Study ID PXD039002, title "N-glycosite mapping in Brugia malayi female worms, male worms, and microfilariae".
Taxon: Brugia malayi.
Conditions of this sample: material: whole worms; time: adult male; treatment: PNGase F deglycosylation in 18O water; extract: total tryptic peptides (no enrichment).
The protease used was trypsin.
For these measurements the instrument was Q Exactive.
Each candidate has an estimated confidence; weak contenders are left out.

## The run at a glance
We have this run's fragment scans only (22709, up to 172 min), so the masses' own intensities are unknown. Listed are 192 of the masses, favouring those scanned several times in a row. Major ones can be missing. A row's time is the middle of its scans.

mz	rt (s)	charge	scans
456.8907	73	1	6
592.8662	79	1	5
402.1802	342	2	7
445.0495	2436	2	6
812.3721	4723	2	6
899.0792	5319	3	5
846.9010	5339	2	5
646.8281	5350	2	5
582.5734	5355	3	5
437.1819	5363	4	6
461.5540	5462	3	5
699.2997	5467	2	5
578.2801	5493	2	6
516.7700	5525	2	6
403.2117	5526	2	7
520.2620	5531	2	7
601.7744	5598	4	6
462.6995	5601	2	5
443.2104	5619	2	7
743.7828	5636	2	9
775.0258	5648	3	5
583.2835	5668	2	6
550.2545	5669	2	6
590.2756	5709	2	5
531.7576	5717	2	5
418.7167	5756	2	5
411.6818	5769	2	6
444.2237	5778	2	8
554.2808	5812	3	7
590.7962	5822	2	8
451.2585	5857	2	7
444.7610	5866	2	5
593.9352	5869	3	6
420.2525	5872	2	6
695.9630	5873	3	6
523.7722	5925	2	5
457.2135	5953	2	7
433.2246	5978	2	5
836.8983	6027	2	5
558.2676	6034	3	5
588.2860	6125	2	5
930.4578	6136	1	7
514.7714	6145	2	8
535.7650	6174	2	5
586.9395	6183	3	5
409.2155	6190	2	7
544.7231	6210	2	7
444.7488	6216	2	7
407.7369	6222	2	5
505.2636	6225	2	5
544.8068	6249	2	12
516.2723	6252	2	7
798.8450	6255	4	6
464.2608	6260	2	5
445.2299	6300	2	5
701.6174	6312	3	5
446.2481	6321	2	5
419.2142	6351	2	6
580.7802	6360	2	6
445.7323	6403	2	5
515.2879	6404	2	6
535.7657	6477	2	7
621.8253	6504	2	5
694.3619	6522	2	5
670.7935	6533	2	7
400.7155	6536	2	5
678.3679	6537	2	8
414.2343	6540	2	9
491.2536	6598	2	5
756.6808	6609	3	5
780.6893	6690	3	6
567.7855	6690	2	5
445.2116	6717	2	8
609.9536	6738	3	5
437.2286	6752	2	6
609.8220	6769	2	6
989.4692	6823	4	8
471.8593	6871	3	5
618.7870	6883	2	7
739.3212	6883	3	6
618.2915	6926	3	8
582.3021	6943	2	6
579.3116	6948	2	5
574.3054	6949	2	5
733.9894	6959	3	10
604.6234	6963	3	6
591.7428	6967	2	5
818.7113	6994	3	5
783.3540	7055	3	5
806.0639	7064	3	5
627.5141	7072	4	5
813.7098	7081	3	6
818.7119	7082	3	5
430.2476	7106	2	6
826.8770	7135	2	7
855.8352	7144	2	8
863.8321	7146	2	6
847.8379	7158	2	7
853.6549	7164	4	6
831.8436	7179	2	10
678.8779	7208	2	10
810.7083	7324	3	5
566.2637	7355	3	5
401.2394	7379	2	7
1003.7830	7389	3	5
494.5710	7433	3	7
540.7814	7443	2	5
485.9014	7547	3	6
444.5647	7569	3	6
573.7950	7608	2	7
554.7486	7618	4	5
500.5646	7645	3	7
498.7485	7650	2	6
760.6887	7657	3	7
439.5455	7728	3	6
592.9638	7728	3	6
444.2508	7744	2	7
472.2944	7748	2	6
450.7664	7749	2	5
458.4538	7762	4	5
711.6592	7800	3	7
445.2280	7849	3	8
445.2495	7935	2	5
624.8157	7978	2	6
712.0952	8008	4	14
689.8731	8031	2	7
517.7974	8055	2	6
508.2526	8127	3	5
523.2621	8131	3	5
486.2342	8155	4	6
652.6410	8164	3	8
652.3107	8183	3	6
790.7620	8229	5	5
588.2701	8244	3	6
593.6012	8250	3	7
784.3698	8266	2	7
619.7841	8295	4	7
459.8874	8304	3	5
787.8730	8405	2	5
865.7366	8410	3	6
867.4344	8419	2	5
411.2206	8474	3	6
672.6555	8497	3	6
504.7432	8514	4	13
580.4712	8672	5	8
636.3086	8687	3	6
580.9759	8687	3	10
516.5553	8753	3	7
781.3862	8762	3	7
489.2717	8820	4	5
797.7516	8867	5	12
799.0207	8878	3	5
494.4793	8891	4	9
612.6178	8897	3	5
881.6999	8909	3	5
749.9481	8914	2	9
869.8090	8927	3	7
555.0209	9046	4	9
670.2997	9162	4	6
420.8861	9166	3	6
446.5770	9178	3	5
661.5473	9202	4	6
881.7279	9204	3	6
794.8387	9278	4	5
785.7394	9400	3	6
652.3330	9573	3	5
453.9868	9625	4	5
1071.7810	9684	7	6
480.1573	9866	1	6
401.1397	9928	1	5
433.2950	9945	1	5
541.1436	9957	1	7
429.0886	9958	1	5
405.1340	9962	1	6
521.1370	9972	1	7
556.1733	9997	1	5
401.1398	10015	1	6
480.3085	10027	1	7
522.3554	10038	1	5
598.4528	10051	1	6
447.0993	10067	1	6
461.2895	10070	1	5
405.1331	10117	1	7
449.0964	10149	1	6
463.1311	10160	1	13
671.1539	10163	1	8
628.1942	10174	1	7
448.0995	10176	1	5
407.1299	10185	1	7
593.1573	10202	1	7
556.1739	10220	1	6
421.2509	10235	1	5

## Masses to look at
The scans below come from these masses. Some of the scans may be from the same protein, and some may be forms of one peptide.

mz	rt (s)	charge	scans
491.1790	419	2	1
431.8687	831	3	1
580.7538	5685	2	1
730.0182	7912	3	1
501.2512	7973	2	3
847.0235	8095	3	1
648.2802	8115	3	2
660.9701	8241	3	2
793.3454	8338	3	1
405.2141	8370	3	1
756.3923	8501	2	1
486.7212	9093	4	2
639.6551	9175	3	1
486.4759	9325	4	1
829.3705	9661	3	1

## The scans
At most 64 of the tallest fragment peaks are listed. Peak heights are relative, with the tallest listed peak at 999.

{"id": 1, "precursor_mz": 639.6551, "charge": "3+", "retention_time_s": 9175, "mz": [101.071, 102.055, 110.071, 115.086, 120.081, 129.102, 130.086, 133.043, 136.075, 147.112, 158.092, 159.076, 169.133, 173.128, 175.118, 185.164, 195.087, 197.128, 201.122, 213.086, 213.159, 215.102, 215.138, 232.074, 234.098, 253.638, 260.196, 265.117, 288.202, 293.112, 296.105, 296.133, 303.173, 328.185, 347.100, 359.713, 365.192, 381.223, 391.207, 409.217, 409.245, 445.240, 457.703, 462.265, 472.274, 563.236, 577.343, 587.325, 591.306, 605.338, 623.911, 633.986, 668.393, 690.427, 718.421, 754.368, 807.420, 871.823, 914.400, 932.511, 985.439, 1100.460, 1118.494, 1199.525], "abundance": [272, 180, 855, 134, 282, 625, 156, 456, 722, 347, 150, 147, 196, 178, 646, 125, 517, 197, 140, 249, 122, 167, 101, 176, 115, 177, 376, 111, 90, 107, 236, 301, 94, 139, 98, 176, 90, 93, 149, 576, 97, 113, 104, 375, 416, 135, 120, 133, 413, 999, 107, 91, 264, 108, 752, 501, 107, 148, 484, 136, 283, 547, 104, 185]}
Match: HGTLPVLVDAC[Carbamidomethyl]YESSIR (almost certain, 99%)
Fragment ions:
* 175.12 = y1
* 288.20 = y2
* 462.27 = y4
* 591.31 = y5
* 754.37 = y6
* 914.40 = y7
* 457.70 = y7 2+
* 985.44 = y8
* 1100.46 = y9
* 1199.53 = y10
* 195.09 = b2
* 296.13 = b3
* 409.22 = b4
* 253.64 = b5 2+
* 605.34 = b6
* 303.17 = b6 2+
* 718.42 = b7
* 359.71 = b7 2+
* 409.25 = b8 2+
* 932.51 = b9
* 158.09 = y1-NH3
* 445.24 = y4-NH3
* 391.21 = b4-H2O
* 587.33 = b6-H2O
* 381.22 = a4
* 577.34 = a6
* 690.43 = a7
* 159.08 = internal GT
* 169.13 = internal PV-CO
* 173.13 = internal SI-CO
* 185.16 = internal VL-CO
* 197.13 = internal PV
* 201.12 = internal SI
* 213.16 = internal VL
* 215.10 = internal VD
* 215.14 = internal TL
* 232.07 = internal AC[Carbamidomethyl]
* 265.12 = internal YE-CO
* 293.11 = internal YE
* 328.19 = internal LVD
* 347.10 = internal DAC[Carbamidomethyl]
* 102.06 = imm E
* 110.07 = imm H
* 133.04 = imm C(cam)
* 136.08 = imm Y

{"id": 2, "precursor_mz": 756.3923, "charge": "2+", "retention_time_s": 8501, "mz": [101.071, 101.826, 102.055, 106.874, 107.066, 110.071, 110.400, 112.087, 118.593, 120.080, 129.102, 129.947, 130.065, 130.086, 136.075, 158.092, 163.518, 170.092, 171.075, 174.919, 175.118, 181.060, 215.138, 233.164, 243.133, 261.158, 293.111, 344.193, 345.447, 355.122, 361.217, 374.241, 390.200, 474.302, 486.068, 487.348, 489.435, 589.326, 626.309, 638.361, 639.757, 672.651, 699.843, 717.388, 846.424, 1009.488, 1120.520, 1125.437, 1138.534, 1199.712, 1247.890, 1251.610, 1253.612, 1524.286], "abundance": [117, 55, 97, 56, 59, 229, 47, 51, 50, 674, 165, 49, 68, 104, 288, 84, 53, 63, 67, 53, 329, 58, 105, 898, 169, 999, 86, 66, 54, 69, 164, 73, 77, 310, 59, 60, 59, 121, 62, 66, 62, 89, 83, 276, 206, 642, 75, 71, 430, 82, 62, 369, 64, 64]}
Match: IFLEYEQDLSVR (almost certain, 99%)
Fragment ions:
* 175.12 = y1
* 361.22 = y3
* 474.30 = y4
* 589.33 = y5
* 717.39 = y6
* 846.42 = y7
* 1009.49 = y8
* 1138.53 = y9
* 1251.61 = y10
* 626.31 = y10 2+
* 699.84 = y11 2+
* 261.16 = b2
* 374.24 = b3
* 158.09 = y1-NH3
* 344.19 = y3-NH3
* 1120.52 = y9-H2O
* 233.16 = a2
* 215.14 = internal LE-CO
* 243.13 = internal LE
* 293.11 = internal EY
* 390.20 = internal FLE
* 101.07 = imm Q
* 102.06 = imm E
* 112.09 = imm R-NH3
* 120.08 = imm F
* 136.08 = imm Y

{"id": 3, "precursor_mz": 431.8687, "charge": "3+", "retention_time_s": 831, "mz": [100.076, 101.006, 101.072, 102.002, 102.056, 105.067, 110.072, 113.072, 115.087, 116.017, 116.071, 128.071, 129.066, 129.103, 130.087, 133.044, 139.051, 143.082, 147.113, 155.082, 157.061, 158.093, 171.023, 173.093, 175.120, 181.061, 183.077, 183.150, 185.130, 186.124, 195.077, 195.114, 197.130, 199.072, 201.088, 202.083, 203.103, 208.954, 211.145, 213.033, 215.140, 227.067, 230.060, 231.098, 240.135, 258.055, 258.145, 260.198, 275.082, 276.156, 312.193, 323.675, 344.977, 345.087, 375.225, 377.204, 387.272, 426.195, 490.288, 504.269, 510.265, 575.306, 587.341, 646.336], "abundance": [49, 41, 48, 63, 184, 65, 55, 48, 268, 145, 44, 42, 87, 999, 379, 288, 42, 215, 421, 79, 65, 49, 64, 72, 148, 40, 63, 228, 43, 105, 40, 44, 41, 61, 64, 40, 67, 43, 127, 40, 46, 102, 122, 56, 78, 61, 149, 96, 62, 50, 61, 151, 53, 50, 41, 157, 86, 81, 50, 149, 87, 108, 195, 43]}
Match: C[Carbamidomethyl]NSC[Carbamidomethyl]GKPITEK (almost certain, 99%)
Fragment ions:
* 147.11 = y1
* 276.16 = y2
* 377.20 = y3
* 490.29 = y4
* 587.34 = y5
* 510.27 = y9 2+
* 275.08 = b2
* 129.10 = y1-H2O
* 130.09 = y1-NH3
* 258.15 = y2-H2O
* 258.06 = b2-NH3
* 345.09 = b3-NH3
* 133.04 = a1
* 426.20 = precursor-NH3 3+
* 312.19 = internal PIT
* 102.06 = imm E

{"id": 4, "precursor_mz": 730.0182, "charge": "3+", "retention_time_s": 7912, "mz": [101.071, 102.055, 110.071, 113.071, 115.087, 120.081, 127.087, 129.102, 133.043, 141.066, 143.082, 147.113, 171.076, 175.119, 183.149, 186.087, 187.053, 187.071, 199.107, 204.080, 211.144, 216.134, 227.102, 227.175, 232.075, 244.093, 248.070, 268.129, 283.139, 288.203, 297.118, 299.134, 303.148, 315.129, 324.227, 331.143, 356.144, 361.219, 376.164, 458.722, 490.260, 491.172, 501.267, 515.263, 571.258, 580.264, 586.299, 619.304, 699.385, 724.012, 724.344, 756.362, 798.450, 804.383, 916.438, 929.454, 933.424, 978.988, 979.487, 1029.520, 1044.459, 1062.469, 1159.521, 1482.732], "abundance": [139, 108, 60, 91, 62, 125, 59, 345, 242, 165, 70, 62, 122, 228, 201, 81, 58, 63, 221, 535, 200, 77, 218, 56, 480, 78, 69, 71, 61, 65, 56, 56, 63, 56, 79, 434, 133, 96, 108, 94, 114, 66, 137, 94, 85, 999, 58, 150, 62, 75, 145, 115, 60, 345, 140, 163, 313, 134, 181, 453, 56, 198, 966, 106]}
Match: C[Carbamidomethyl]AVC[Carbamidomethyl]SKPIIPEEGQEESVR (almost certain, 99%)
Fragment ions:
* 175.12 = y1
* 361.22 = y3
* 490.26 = y4
* 619.30 = y5
* 804.38 = y7
* 933.42 = y8
* 1062.47 = y9
* 1159.52 = y10
* 580.26 = y10 2+
* 1482.73 = y13
* 929.45 = y16 2+
* 978.99 = y17 2+
* 232.08 = b2
* 331.14 = b3
* 491.17 = b4
* 916.44 = b8
* 458.72 = b8 2+
* 1029.52 = b9
* 515.26 = b9 2+
* 1044.46 = y9-H2O
* 571.26 = y10-H2O 2+
* 133.04 = a1
* 204.08 = a2
* 303.15 = a3
* 724.01 = precursor-H2O 3+
* 724.34 = precursor-NH3 3+
* 183.15 = internal PI-CO
* 186.09 = internal GQ
* 187.07 = internal EG
* 199.11 = internal PE-CO
* 211.14 = internal PI
* 216.13 = internal SK
* 227.10 = internal PE
* 227.18 = internal II
* 248.07 = internal C[Carbamidomethyl]S
* 297.12 = internal EGQ-H2O
* 315.13 = internal EGQ
* 324.23 = internal PII
* 356.14 = internal PEE
* 376.16 = internal C[Carbamidomethyl]SK
* 101.07 = imm Q
* 102.06 = imm E
* 979.49 = y17 2+ isotope

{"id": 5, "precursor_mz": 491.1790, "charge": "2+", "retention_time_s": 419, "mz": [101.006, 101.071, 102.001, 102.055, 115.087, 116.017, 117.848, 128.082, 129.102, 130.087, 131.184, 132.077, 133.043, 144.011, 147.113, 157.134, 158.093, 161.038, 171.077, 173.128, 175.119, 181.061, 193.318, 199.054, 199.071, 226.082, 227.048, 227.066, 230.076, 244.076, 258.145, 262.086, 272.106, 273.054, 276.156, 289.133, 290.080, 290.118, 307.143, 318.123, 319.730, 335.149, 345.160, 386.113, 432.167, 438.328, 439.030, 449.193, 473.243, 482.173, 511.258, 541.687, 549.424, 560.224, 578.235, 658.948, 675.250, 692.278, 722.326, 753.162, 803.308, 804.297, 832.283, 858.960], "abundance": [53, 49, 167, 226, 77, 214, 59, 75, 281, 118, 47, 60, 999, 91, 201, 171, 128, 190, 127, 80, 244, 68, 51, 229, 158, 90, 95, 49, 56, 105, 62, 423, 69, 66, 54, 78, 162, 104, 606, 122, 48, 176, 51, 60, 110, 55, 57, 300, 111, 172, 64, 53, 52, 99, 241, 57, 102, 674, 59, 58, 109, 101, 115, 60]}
Match: C[Carbamidomethyl]ENENC[Carbamidomethyl]R (almost certain, 99%)
Fragment ions:
* 175.12 = y1
* 335.15 = y2
* 449.19 = y3
* 578.24 = y4
* 692.28 = y5
* 290.08 = b2
* 158.09 = y1-NH3
* 318.12 = y2-NH3
* 432.17 = y3-NH3
* 560.22 = y4-H2O
* 675.25 = y5-NH3
* 803.31 = y6-H2O
* 804.30 = y6-NH3
* 386.11 = b3-H2O
* 133.04 = a1
* 262.09 = a2
* 482.17 = precursor-H2O 2+
* 102.06 = imm E

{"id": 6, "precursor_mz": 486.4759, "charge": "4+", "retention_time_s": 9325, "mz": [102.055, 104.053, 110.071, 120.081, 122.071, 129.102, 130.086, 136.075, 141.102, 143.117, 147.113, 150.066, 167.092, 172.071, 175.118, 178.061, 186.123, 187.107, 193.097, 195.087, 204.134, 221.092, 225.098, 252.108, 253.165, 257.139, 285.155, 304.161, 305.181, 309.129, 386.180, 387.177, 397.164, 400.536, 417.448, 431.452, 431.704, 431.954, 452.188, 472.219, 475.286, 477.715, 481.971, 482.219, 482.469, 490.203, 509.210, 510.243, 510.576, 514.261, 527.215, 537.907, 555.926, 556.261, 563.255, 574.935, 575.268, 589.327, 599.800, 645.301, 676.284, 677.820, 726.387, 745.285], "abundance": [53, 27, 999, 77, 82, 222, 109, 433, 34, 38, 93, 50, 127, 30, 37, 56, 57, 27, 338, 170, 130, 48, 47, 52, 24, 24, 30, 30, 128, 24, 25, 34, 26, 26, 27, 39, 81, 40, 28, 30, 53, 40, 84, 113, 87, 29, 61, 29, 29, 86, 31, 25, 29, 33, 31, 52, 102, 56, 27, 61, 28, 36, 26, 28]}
Match: GYGHGGSESHTFHNGLTGK (almost certain, 99%)
Fragment ions:
* 147.11 = y1
* 204.13 = y2
* 305.18 = y3
* 475.29 = y5
* 589.33 = y6
* 726.39 = y7
* 599.80 = y11 2+
* 510.24 = y15 3+
* 555.93 = y16 3+
* 574.94 = y17 3+
* 431.45 = y17 4+
* 472.22 = y18 4+
* 221.09 = b2
* 745.29 = b8
* 452.19 = b13 3+
* 490.20 = b14 3+
* 509.21 = b15 3+
* 129.10 = y1-H2O
* 130.09 = y1-NH3
* 186.12 = y2-H2O
* 187.11 = y2-NH3
* 397.16 = b4-H2O
* 193.10 = a2
* 481.97 = precursor-H2O 4+
* 482.22 = precursor-NH3 4+
* 167.09 = internal GH-CO
* 172.07 = internal NG
* 195.09 = internal GH
* 225.10 = internal SH
* 252.11 = internal HN
* 285.16 = internal NGL
* 309.13 = internal HNG
* 386.18 = internal HTF
* 102.06 = imm E
* 110.07 = imm H
* 120.08 = imm F
* 136.08 = imm Y
* 482.47 = precursor-NH3 4+ isotope
* 510.58 = y15 3+ isotope
* 556.26 = y16 3+ isotope
* 575.27 = y17 3+ isotope

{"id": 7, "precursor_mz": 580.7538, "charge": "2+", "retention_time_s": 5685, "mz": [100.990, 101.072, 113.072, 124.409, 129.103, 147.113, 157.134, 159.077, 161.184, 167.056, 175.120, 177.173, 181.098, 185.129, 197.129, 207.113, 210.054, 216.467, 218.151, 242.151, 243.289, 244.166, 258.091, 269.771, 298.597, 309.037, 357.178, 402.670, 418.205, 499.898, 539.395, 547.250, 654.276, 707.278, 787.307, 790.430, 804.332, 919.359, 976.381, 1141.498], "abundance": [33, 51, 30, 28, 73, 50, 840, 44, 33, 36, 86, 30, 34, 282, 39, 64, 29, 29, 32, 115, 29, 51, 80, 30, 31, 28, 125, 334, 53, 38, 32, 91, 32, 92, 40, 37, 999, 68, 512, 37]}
Match: AIGDPC[Carbamidomethyl]ENER (almost certain, 99%)
Fragment ions:
* 175.12 = y1
* 418.21 = y3
* 547.25 = y4
* 707.28 = y5
* 804.33 = y6
* 402.67 = y6 2+
* 919.36 = y7
* 976.38 = y8
* 185.13 = b2
* 242.15 = b3
* 357.18 = b4
* 787.31 = y6-NH3
* 157.13 = a2
* 258.09 = internal PC[Carbamidomethyl]

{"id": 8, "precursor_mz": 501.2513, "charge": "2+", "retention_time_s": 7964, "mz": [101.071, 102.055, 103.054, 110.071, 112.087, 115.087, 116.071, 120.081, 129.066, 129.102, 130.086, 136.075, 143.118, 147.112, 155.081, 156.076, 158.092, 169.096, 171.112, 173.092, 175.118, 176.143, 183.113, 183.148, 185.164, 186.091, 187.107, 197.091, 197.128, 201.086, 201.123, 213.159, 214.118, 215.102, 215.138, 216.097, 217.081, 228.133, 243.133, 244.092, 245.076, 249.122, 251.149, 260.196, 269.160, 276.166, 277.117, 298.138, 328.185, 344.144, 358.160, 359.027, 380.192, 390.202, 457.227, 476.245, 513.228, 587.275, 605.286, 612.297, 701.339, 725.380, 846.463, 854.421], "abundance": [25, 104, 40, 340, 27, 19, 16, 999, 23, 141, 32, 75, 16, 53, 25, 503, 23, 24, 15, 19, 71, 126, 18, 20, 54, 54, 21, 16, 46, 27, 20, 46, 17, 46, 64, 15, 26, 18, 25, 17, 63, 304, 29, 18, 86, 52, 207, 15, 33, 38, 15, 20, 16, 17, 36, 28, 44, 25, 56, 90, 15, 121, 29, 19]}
Match: FEIVDELH (almost certain, 99%)
Fragment ions:
* 156.08 = y1
* 269.16 = y2
* 513.23 = y4
* 612.30 = y5
* 725.38 = y6
* 854.42 = y7
* 277.12 = b2
* 390.20 = b3
* 251.15 = y2-H2O
* 380.19 = y3-H2O
* 249.12 = a2
* 185.16 = internal IV-CO
* 187.11 = internal VD-CO
* 213.16 = internal IV
* 215.10 = internal VD
* 215.14 = internal EI-CO
* 217.08 = internal DE-CO
* 243.13 = internal EI
* 245.08 = internal DE
* 328.19 = internal IVD
* 344.14 = internal VDE
* 358.16 = internal DEL
* 457.23 = internal EIVD
* 102.06 = imm E
* 110.07 = imm H
* 120.08 = imm F

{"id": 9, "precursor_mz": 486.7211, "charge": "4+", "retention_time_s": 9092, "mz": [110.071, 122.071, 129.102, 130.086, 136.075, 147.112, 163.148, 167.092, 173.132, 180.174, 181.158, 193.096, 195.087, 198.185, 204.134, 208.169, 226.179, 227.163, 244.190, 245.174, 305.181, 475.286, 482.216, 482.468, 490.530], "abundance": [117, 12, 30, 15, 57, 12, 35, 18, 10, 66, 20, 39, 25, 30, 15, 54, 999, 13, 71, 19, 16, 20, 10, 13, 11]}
Match: GYGHGGSESHTFHN[Deamidated]GLTGK (about even, 45%)
Fragment ions:
* 147.11 = y1
* 204.13 = y2
* 305.18 = y3
* 475.29 = y5
* 490.53 = b14 3+
* 129.10 = y1-H2O
* 130.09 = y1-NH3
* 193.10 = a2
* 482.22 = precursor-H2O 4+
* 482.47 = precursor-NH3 4+
* 110.07 = imm H
* 136.08 = imm Y

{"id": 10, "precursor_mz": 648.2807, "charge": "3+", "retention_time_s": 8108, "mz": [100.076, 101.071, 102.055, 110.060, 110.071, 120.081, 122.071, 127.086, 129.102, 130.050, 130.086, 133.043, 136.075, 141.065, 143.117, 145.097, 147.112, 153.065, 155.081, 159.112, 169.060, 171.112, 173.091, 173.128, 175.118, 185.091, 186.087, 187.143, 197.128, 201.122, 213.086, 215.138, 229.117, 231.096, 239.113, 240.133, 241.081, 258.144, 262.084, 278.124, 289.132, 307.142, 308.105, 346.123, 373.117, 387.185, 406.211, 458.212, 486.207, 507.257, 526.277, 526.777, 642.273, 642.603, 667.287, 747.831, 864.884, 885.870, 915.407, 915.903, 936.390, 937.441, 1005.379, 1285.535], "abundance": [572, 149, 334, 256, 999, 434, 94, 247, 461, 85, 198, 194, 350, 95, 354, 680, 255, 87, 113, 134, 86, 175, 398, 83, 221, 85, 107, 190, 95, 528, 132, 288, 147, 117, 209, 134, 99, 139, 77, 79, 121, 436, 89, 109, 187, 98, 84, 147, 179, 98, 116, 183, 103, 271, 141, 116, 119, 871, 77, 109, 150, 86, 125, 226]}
Match: ATGGAYHPDC[Carbamidomethyl]FVC[Carbamidomethyl]TVC[Carbamidomethyl]K (almost certain, 99%)
Fragment ions:
* 147.11 = y1
* 307.14 = y2
* 406.21 = y3
* 507.26 = y4
* 667.29 = y5
* 1285.54 = y10
* 885.87 = y15 2+
* 936.39 = y16 2+
* 173.09 = b2
* 129.10 = y1-H2O
* 130.09 = y1-NH3
* 289.13 = y2-H2O
* 155.08 = b2-H2O
* 145.10 = a2
* 642.27 = precursor-H2O 3+
* 642.60 = precursor-NH3 3+
* 173.13 = internal TV-CO
* 185.09 = internal PD-CO
* 186.09 = internal GGA
* 201.12 = internal TV
* 213.09 = internal PD
* 262.08 = internal C[Carbamidomethyl]T
* 308.11 = internal C[Carbamidomethyl]F
* 373.12 = internal PDC[Carbamidomethyl]
* 110.07 = imm H
* 120.08 = imm F
* 133.04 = imm C(cam)
* 136.08 = imm Y

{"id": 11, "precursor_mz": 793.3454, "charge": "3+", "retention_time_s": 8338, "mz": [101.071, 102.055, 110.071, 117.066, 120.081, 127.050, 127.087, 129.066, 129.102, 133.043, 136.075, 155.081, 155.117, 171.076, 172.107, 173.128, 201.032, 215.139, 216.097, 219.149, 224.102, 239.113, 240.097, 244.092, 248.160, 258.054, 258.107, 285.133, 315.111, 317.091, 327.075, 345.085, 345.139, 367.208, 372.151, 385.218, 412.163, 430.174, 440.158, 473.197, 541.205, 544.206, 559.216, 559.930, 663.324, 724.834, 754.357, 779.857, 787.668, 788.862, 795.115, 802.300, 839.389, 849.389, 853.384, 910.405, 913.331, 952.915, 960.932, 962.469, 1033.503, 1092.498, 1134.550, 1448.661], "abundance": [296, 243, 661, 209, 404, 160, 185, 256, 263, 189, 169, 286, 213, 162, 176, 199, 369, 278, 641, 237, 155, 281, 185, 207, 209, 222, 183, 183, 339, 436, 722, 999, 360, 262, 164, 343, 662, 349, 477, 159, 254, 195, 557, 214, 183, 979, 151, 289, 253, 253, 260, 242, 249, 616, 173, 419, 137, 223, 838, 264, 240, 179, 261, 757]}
Match: C[Pyro-carbamidomethyl]GGSITNEQPGC[Carbamidomethyl]TAIGEMFHTK (more likely than not, 75%)
Fragment ions:
* 248.16 = y2
* 385.22 = y3
* 663.32 = y5
* 849.39 = y7
* 962.47 = y8
* 1033.50 = y9
* 1134.55 = y10
* 1448.66 = y13
* 724.83 = y13 2+
* 788.86 = y14 2+
* 853.38 = y15 2+
* 910.41 = y16 2+
* 960.93 = y17 2+
* 201.03 = b2
* 258.05 = b3
* 345.09 = b4
* 559.22 = b6
* 802.30 = b8
* 129.10 = y1-H2O
* 367.21 = y3-H2O
* 779.86 = y14-H2O 2+
* 327.08 = b4-H2O
* 440.16 = b5-H2O
* 541.21 = b6-H2O
* 913.33 = b9-NH3
* 317.09 = a4
* 787.67 = precursor-NH3 3+
* 127.09 = internal PG-CO
* 155.08 = internal PG
* 215.14 = internal IT
* 216.10 = internal TN
* 239.11 = internal HT
* 240.10 = internal EQ-H2O
* 244.09 = internal NE
* 258.11 = internal EQ
* 285.13 = internal FH
* 315.11 = internal PGC[Carbamidomethyl]
* 345.14 = internal TNE
* 372.15 = internal NEQ
* 473.20 = internal TNEQ
* 101.07 = imm Q
* 102.06 = imm E
* 110.07 = imm H
* 120.08 = imm F
* 133.04 = imm C(cam)

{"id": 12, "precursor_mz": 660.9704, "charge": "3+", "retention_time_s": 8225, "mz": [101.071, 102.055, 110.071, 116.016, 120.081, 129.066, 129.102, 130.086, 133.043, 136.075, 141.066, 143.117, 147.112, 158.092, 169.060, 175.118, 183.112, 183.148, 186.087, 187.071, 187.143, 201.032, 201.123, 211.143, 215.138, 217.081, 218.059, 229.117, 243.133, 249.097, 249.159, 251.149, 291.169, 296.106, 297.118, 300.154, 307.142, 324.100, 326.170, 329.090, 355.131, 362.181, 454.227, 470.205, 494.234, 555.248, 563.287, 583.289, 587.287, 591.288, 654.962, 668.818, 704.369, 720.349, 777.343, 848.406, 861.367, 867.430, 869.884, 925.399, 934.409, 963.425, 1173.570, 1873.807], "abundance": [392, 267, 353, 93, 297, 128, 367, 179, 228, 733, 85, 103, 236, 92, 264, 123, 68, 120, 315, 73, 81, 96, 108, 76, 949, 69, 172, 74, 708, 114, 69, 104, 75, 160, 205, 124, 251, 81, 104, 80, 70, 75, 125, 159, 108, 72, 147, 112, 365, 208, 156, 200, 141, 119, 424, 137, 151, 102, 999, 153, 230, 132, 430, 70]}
Match: IEGQGC[Carbamidomethyl]YPLDQHLYC[Carbamidomethyl]K (almost certain, 99%)
Fragment ions:
* 147.11 = y1
* 307.14 = y2
* 470.21 = y3
* 583.29 = y4
* 720.35 = y5
* 848.41 = y6
* 963.43 = y7
* 1173.57 = y9
* 587.29 = y9 2+
* 668.82 = y10 2+
* 777.34 = y12 2+
* 869.88 = y14 2+
* 934.41 = y15 2+
* 243.13 = b2
* 300.15 = b3
* 129.10 = y1-H2O
* 130.09 = y1-NH3
* 861.37 = y14-NH3 2+
* 925.40 = y15-H2O 2+
* 215.14 = a2
* 654.96 = precursor-H2O 3+
* 158.09 = internal GQ-CO
* 169.06 = internal EG-H2O
* 183.15 = internal PL-CO
* 186.09 = internal GQ
* 187.07 = internal EG
* 201.12 = internal LD-CO
* 211.14 = internal PL
* 218.06 = internal GC[Carbamidomethyl]
* 229.12 = internal LD
* 251.15 = internal HL
* 296.11 = internal C[Carbamidomethyl]Y-CO
* 324.10 = internal C[Carbamidomethyl]Y
* 326.17 = internal PLD
* 454.23 = internal PLDQ
* 494.23 = internal LDQH
* 591.29 = internal PLDQH
* 704.37 = internal PLDQHL
* 101.07 = imm Q
* 102.06 = imm E
* 110.07 = imm H
* 133.04 = imm C(cam)
* 136.08 = imm Y

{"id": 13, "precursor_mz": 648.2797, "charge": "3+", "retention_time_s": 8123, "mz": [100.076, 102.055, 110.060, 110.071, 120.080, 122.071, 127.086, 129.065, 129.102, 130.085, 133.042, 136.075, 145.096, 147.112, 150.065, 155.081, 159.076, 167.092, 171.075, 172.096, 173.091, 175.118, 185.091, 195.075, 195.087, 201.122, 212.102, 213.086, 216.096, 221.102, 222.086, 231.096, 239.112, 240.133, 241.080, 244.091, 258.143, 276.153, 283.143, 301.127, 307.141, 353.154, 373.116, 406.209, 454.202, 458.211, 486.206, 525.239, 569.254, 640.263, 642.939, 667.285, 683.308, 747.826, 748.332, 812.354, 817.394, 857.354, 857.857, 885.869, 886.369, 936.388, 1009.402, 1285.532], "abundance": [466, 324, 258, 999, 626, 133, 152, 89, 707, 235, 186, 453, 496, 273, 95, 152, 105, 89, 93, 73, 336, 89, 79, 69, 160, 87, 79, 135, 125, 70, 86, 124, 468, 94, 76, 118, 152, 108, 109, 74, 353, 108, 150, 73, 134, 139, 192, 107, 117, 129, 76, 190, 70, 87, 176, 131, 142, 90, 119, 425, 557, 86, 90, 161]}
The same precursor as scan 10 and at about the same time. The peaks in common include that scan's b2, y1, y2, y3, y5, y10, y15 2+ and y16 2+.
Match: ATGGAYHPDC[Carbamidomethyl]FVC[Carbamidomethyl]TVC[Carbamidomethyl]K (almost certain, 99%)
Fragment ions:
* 147.11 = y1
* 307.14 = y2
* 406.21 = y3
* 667.29 = y5
* 1285.53 = y10
* 857.35 = y14 2+
* 885.87 = y15 2+
* 936.39 = y16 2+
* 173.09 = b2
* 129.10 = y1-H2O
* 130.09 = y1-NH3
* 155.08 = b2-H2O
* 212.10 = b3-H2O
* 145.10 = a2
* 129.07 = internal GA
* 159.08 = internal TG
* 185.09 = internal PD-CO
* 201.12 = internal TV
* 213.09 = internal PD
* 216.10 = internal TGG
* 301.13 = internal YH
* 373.12 = internal PDC[Carbamidomethyl]
* 110.07 = imm H
* 120.08 = imm F
* 133.04 = imm C(cam)
* 136.08 = imm Y
* 857.86 = y14 2+ isotope
* 886.37 = y15 2+ isotope
Another precursor seems to contribute: THNTATDNNEEEVKETENMEEK [z=4] - b2 239.11, y2 276.15, b3 353.15, b4 454.20, b5 525.24, y8 1009.40

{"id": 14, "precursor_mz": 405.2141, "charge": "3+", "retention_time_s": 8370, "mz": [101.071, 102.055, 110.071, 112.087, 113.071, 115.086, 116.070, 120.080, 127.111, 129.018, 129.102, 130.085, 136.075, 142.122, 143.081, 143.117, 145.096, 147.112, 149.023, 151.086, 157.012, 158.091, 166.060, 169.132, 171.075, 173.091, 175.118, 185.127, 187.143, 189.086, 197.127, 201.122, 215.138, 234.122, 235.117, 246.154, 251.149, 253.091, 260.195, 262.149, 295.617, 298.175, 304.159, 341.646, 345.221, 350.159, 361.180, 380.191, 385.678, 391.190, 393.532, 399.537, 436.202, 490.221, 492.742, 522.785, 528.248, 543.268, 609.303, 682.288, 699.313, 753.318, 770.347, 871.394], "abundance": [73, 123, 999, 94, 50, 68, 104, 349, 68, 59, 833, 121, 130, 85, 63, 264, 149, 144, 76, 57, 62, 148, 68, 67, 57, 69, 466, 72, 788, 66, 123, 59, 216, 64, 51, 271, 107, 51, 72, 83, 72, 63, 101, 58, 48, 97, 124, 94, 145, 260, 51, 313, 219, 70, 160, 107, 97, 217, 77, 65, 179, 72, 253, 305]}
Match: KTLTAGNHSER (almost certain, 99%)
Fragment ions:
* 175.12 = y1
* 304.16 = y2
* 391.19 = y3
* 528.25 = y4
* 699.31 = y6
* 350.16 = y6 2+
* 770.35 = y7
* 385.68 = y7 2+
* 871.39 = y8
* 436.20 = y8 2+
* 492.74 = y9 2+
* 543.27 = y10 2+
* 158.09 = y1-NH3
* 682.29 = y6-NH3
* 341.65 = y6-NH3 2+
* 753.32 = y7-NH3
* 399.54 = precursor-NH3 3+
* 145.10 = internal TA-CO
* 173.09 = internal TA
* 187.14 = internal TL-CO
* 197.13 = internal TL-H2O
* 215.14 = internal TL
* 102.06 = imm E
* 110.07 = imm H
* 112.09 = imm R-NH3

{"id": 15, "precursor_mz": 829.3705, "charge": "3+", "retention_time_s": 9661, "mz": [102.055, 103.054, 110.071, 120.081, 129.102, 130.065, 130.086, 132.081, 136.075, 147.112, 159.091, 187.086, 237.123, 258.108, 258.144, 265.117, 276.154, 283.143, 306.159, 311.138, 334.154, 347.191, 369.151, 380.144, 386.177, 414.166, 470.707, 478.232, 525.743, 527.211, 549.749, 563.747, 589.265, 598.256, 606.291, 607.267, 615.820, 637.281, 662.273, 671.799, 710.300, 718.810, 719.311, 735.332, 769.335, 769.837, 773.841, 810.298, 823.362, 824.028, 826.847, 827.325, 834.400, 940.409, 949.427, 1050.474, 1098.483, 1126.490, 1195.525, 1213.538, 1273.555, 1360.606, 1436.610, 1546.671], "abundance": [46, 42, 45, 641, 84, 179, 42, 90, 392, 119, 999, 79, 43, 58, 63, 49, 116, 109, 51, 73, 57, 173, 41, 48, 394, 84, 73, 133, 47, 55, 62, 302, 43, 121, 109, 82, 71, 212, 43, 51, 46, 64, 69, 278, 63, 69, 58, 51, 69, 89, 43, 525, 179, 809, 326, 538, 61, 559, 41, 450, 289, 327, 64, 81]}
Match: RNDPDNDLWFYTDVEQMAEK (almost certain, 99%)
Fragment ions:
* 147.11 = y1
* 276.15 = y2
* 347.19 = y3
* 478.23 = y4
* 606.29 = y5
* 735.33 = y6
* 834.40 = y7
* 949.43 = y8
* 1050.47 = y9
* 525.74 = y9 2+
* 1213.54 = y10
* 607.27 = y10 2+
* 1360.61 = y11
* 1546.67 = y12
* 773.84 = y12 2+
* 386.18 = b3
* 598.26 = b5
* 827.33 = b7
* 414.17 = b7 2+
* 940.41 = b8
* 470.71 = b8 2+
* 1126.49 = b9
* 563.75 = b9 2+
* 1273.56 = b10
* 637.28 = b10 2+
* 1436.61 = b11
* 718.81 = b11 2+
* 769.34 = b12 2+
* 826.85 = b13 2+
* 129.10 = y1-H2O
* 130.09 = y1-NH3
* 258.14 = y2-H2O
* 589.27 = y5-NH3
* 1195.53 = y10-H2O
* 671.80 = y11-H2O 2+
* 369.15 = b3-NH3
* 810.30 = b7-NH3
* 710.30 = b11-NH3 2+
* 823.36 = precursor-H2O 3+
* 237.12 = internal YT-CO
* 258.11 = internal EQ
* 265.12 = internal YT
* 283.14 = internal FY-CO
* 306.16 = internal WF-CO
* 311.14 = internal FY
* 334.15 = internal WF
* 380.14 = internal YTD
* 527.21 = internal FYTD
* 102.06 = imm E
* 120.08 = imm F
* 136.08 = imm Y
* 159.09 = imm W
* 719.31 = b11 2+ isotope
* 769.84 = b12 2+ isotope

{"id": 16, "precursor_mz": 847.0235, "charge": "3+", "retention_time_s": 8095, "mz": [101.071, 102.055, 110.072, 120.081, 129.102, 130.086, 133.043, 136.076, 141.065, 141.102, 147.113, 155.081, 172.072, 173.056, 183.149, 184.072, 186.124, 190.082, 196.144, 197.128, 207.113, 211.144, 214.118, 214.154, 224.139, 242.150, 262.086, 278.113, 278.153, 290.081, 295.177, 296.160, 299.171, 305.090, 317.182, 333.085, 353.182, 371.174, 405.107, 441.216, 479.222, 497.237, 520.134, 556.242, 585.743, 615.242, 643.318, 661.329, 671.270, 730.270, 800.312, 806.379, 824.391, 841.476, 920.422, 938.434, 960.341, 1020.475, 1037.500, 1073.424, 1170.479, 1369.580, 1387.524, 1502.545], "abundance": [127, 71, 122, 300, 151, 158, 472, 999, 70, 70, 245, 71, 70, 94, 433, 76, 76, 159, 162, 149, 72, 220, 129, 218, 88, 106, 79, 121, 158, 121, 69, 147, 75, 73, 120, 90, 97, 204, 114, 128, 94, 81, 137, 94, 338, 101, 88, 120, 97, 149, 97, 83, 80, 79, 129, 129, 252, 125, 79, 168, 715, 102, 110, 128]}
Match: QLAGGSFYNVDGC[Carbamidomethyl]PLC[Carbamidomethyl]EDDYMK (almost certain, 99%)
Fragment ions:
* 147.11 = y1
* 278.15 = y2
* 441.22 = y3
* 556.24 = y4
* 671.27 = y5
* 800.31 = y6
* 960.34 = y7
* 1073.42 = y8
* 1170.48 = y9
* 585.74 = y9 2+
* 1387.52 = y11
* 1502.55 = y12
* 242.15 = b2
* 661.33 = b7
* 824.39 = b8
* 938.43 = b9
* 1037.50 = b10
* 1369.58 = b13
* 129.10 = y1-H2O
* 130.09 = y1-NH3
* 224.14 = b2-H2O
* 295.18 = b3-H2O
* 296.16 = b3-NH3
* 353.18 = b4-NH3
* 497.24 = b6-NH3
* 643.32 = b7-H2O
* 806.38 = b8-H2O
* 920.42 = b9-H2O
* 1020.48 = b10-NH3
* 101.07 = a1
* 214.15 = a2
* 173.06 = internal DG
* 183.15 = internal PL-CO
* 186.12 = internal NV-CO
* 211.14 = internal PL
* 214.12 = internal NV
* 262.09 = internal C[Carbamidomethyl]E-CO
* 278.11 = internal YN
* 290.08 = internal C[Carbamidomethyl]E
* 299.17 = internal LAGG
* 333.09 = internal DGC[Carbamidomethyl]
* 371.17 = internal C[Carbamidomethyl]PL
* 405.11 = internal C[Carbamidomethyl]ED
* 520.13 = internal C[Carbamidomethyl]EDD
* 615.24 = internal PLC[Carbamidomethyl]ED
* 730.27 = internal PLC[Carbamidomethyl]EDD
* 102.06 = imm E
* 120.08 = imm F
* 133.04 = imm C(cam)
* 136.08 = imm Y

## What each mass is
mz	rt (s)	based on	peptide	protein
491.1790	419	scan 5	C[Carbamidomethyl]ENENC[Carbamidomethyl]R	Bma-exc-9
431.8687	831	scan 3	C[Carbamidomethyl]NSC[Carbamidomethyl]GKPITEK	Bma-zyx-1
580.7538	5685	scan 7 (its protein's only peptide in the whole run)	AIGDPC[Carbamidomethyl]ENER	Bm796 (rests on one peptide)
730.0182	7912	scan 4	C[Carbamidomethyl]AVC[Carbamidomethyl]SKPIIPEEGQEESVR	Bma-zyx-1
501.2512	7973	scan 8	FEIVDELH	Sacchrp_dh_NADP domain-containing protein (A0A5S6PE85)
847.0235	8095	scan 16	QLAGGSFYNVDGC[Carbamidomethyl]PLC[Carbamidomethyl]EDDYMK	Bma-zyx-1
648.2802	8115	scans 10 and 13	ATGGAYHPDC[Carbamidomethyl]FVC[Carbamidomethyl]TVC[Carbamidomethyl]K	Bma-zyx-1
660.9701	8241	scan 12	IEGQGC[Carbamidomethyl]YPLDQHLYC[Carbamidomethyl]K	Bma-zyx-1
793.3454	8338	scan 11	C[Pyro-carbamidomethyl]GGSITNEQPGC[Carbamidomethyl]TAIGEMFHTK (uncertain)	Bma-zyx-1, if the peptide is right
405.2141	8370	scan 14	KTLTAGNHSER	Bma-exc-9
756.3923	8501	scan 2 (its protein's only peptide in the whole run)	IFLEYEQDLSVR	bma-snx-6 (rests on one peptide)
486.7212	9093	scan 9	GYGHGGSESHTFHN[Deamidated]GLTGK (only a guess)	Bma-exc-9, if the peptide is right
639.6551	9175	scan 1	HGTLPVLVDAC[Carbamidomethyl]YESSIR	bma-sft-1.2
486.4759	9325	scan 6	GYGHGGSESHTFHNGLTGK	Bma-exc-9
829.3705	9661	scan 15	RNDPDNDLWFYTDVEQMAEK	bma-sft-1.2

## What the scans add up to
- Scans 1 and 15: 2 peptides of SURF1-like protein (bma-sft-1.2, A0A0H5RZR0). These scans cover residues 217-253 of its 289 residues.
- Scans 3, 4, 10, 12, 13 and 16: 5 peptides of BMA-ZYX-1 (Bma-zyx-1, A0A7I4KHH8). These scans cover residues 49-70, 75-85, 89-105, 135-153 and 179-194 of its 208 residues. Scan 11 may belong here too.
- Scans 5, 6 and 14: 3 peptides of Cysteine-rich protein 1 (Bma-exc-9, A0A0J9Y7X0). These scans cover residues 31-48 and 66-84 of its 86 residues. Scan 9 may belong here too.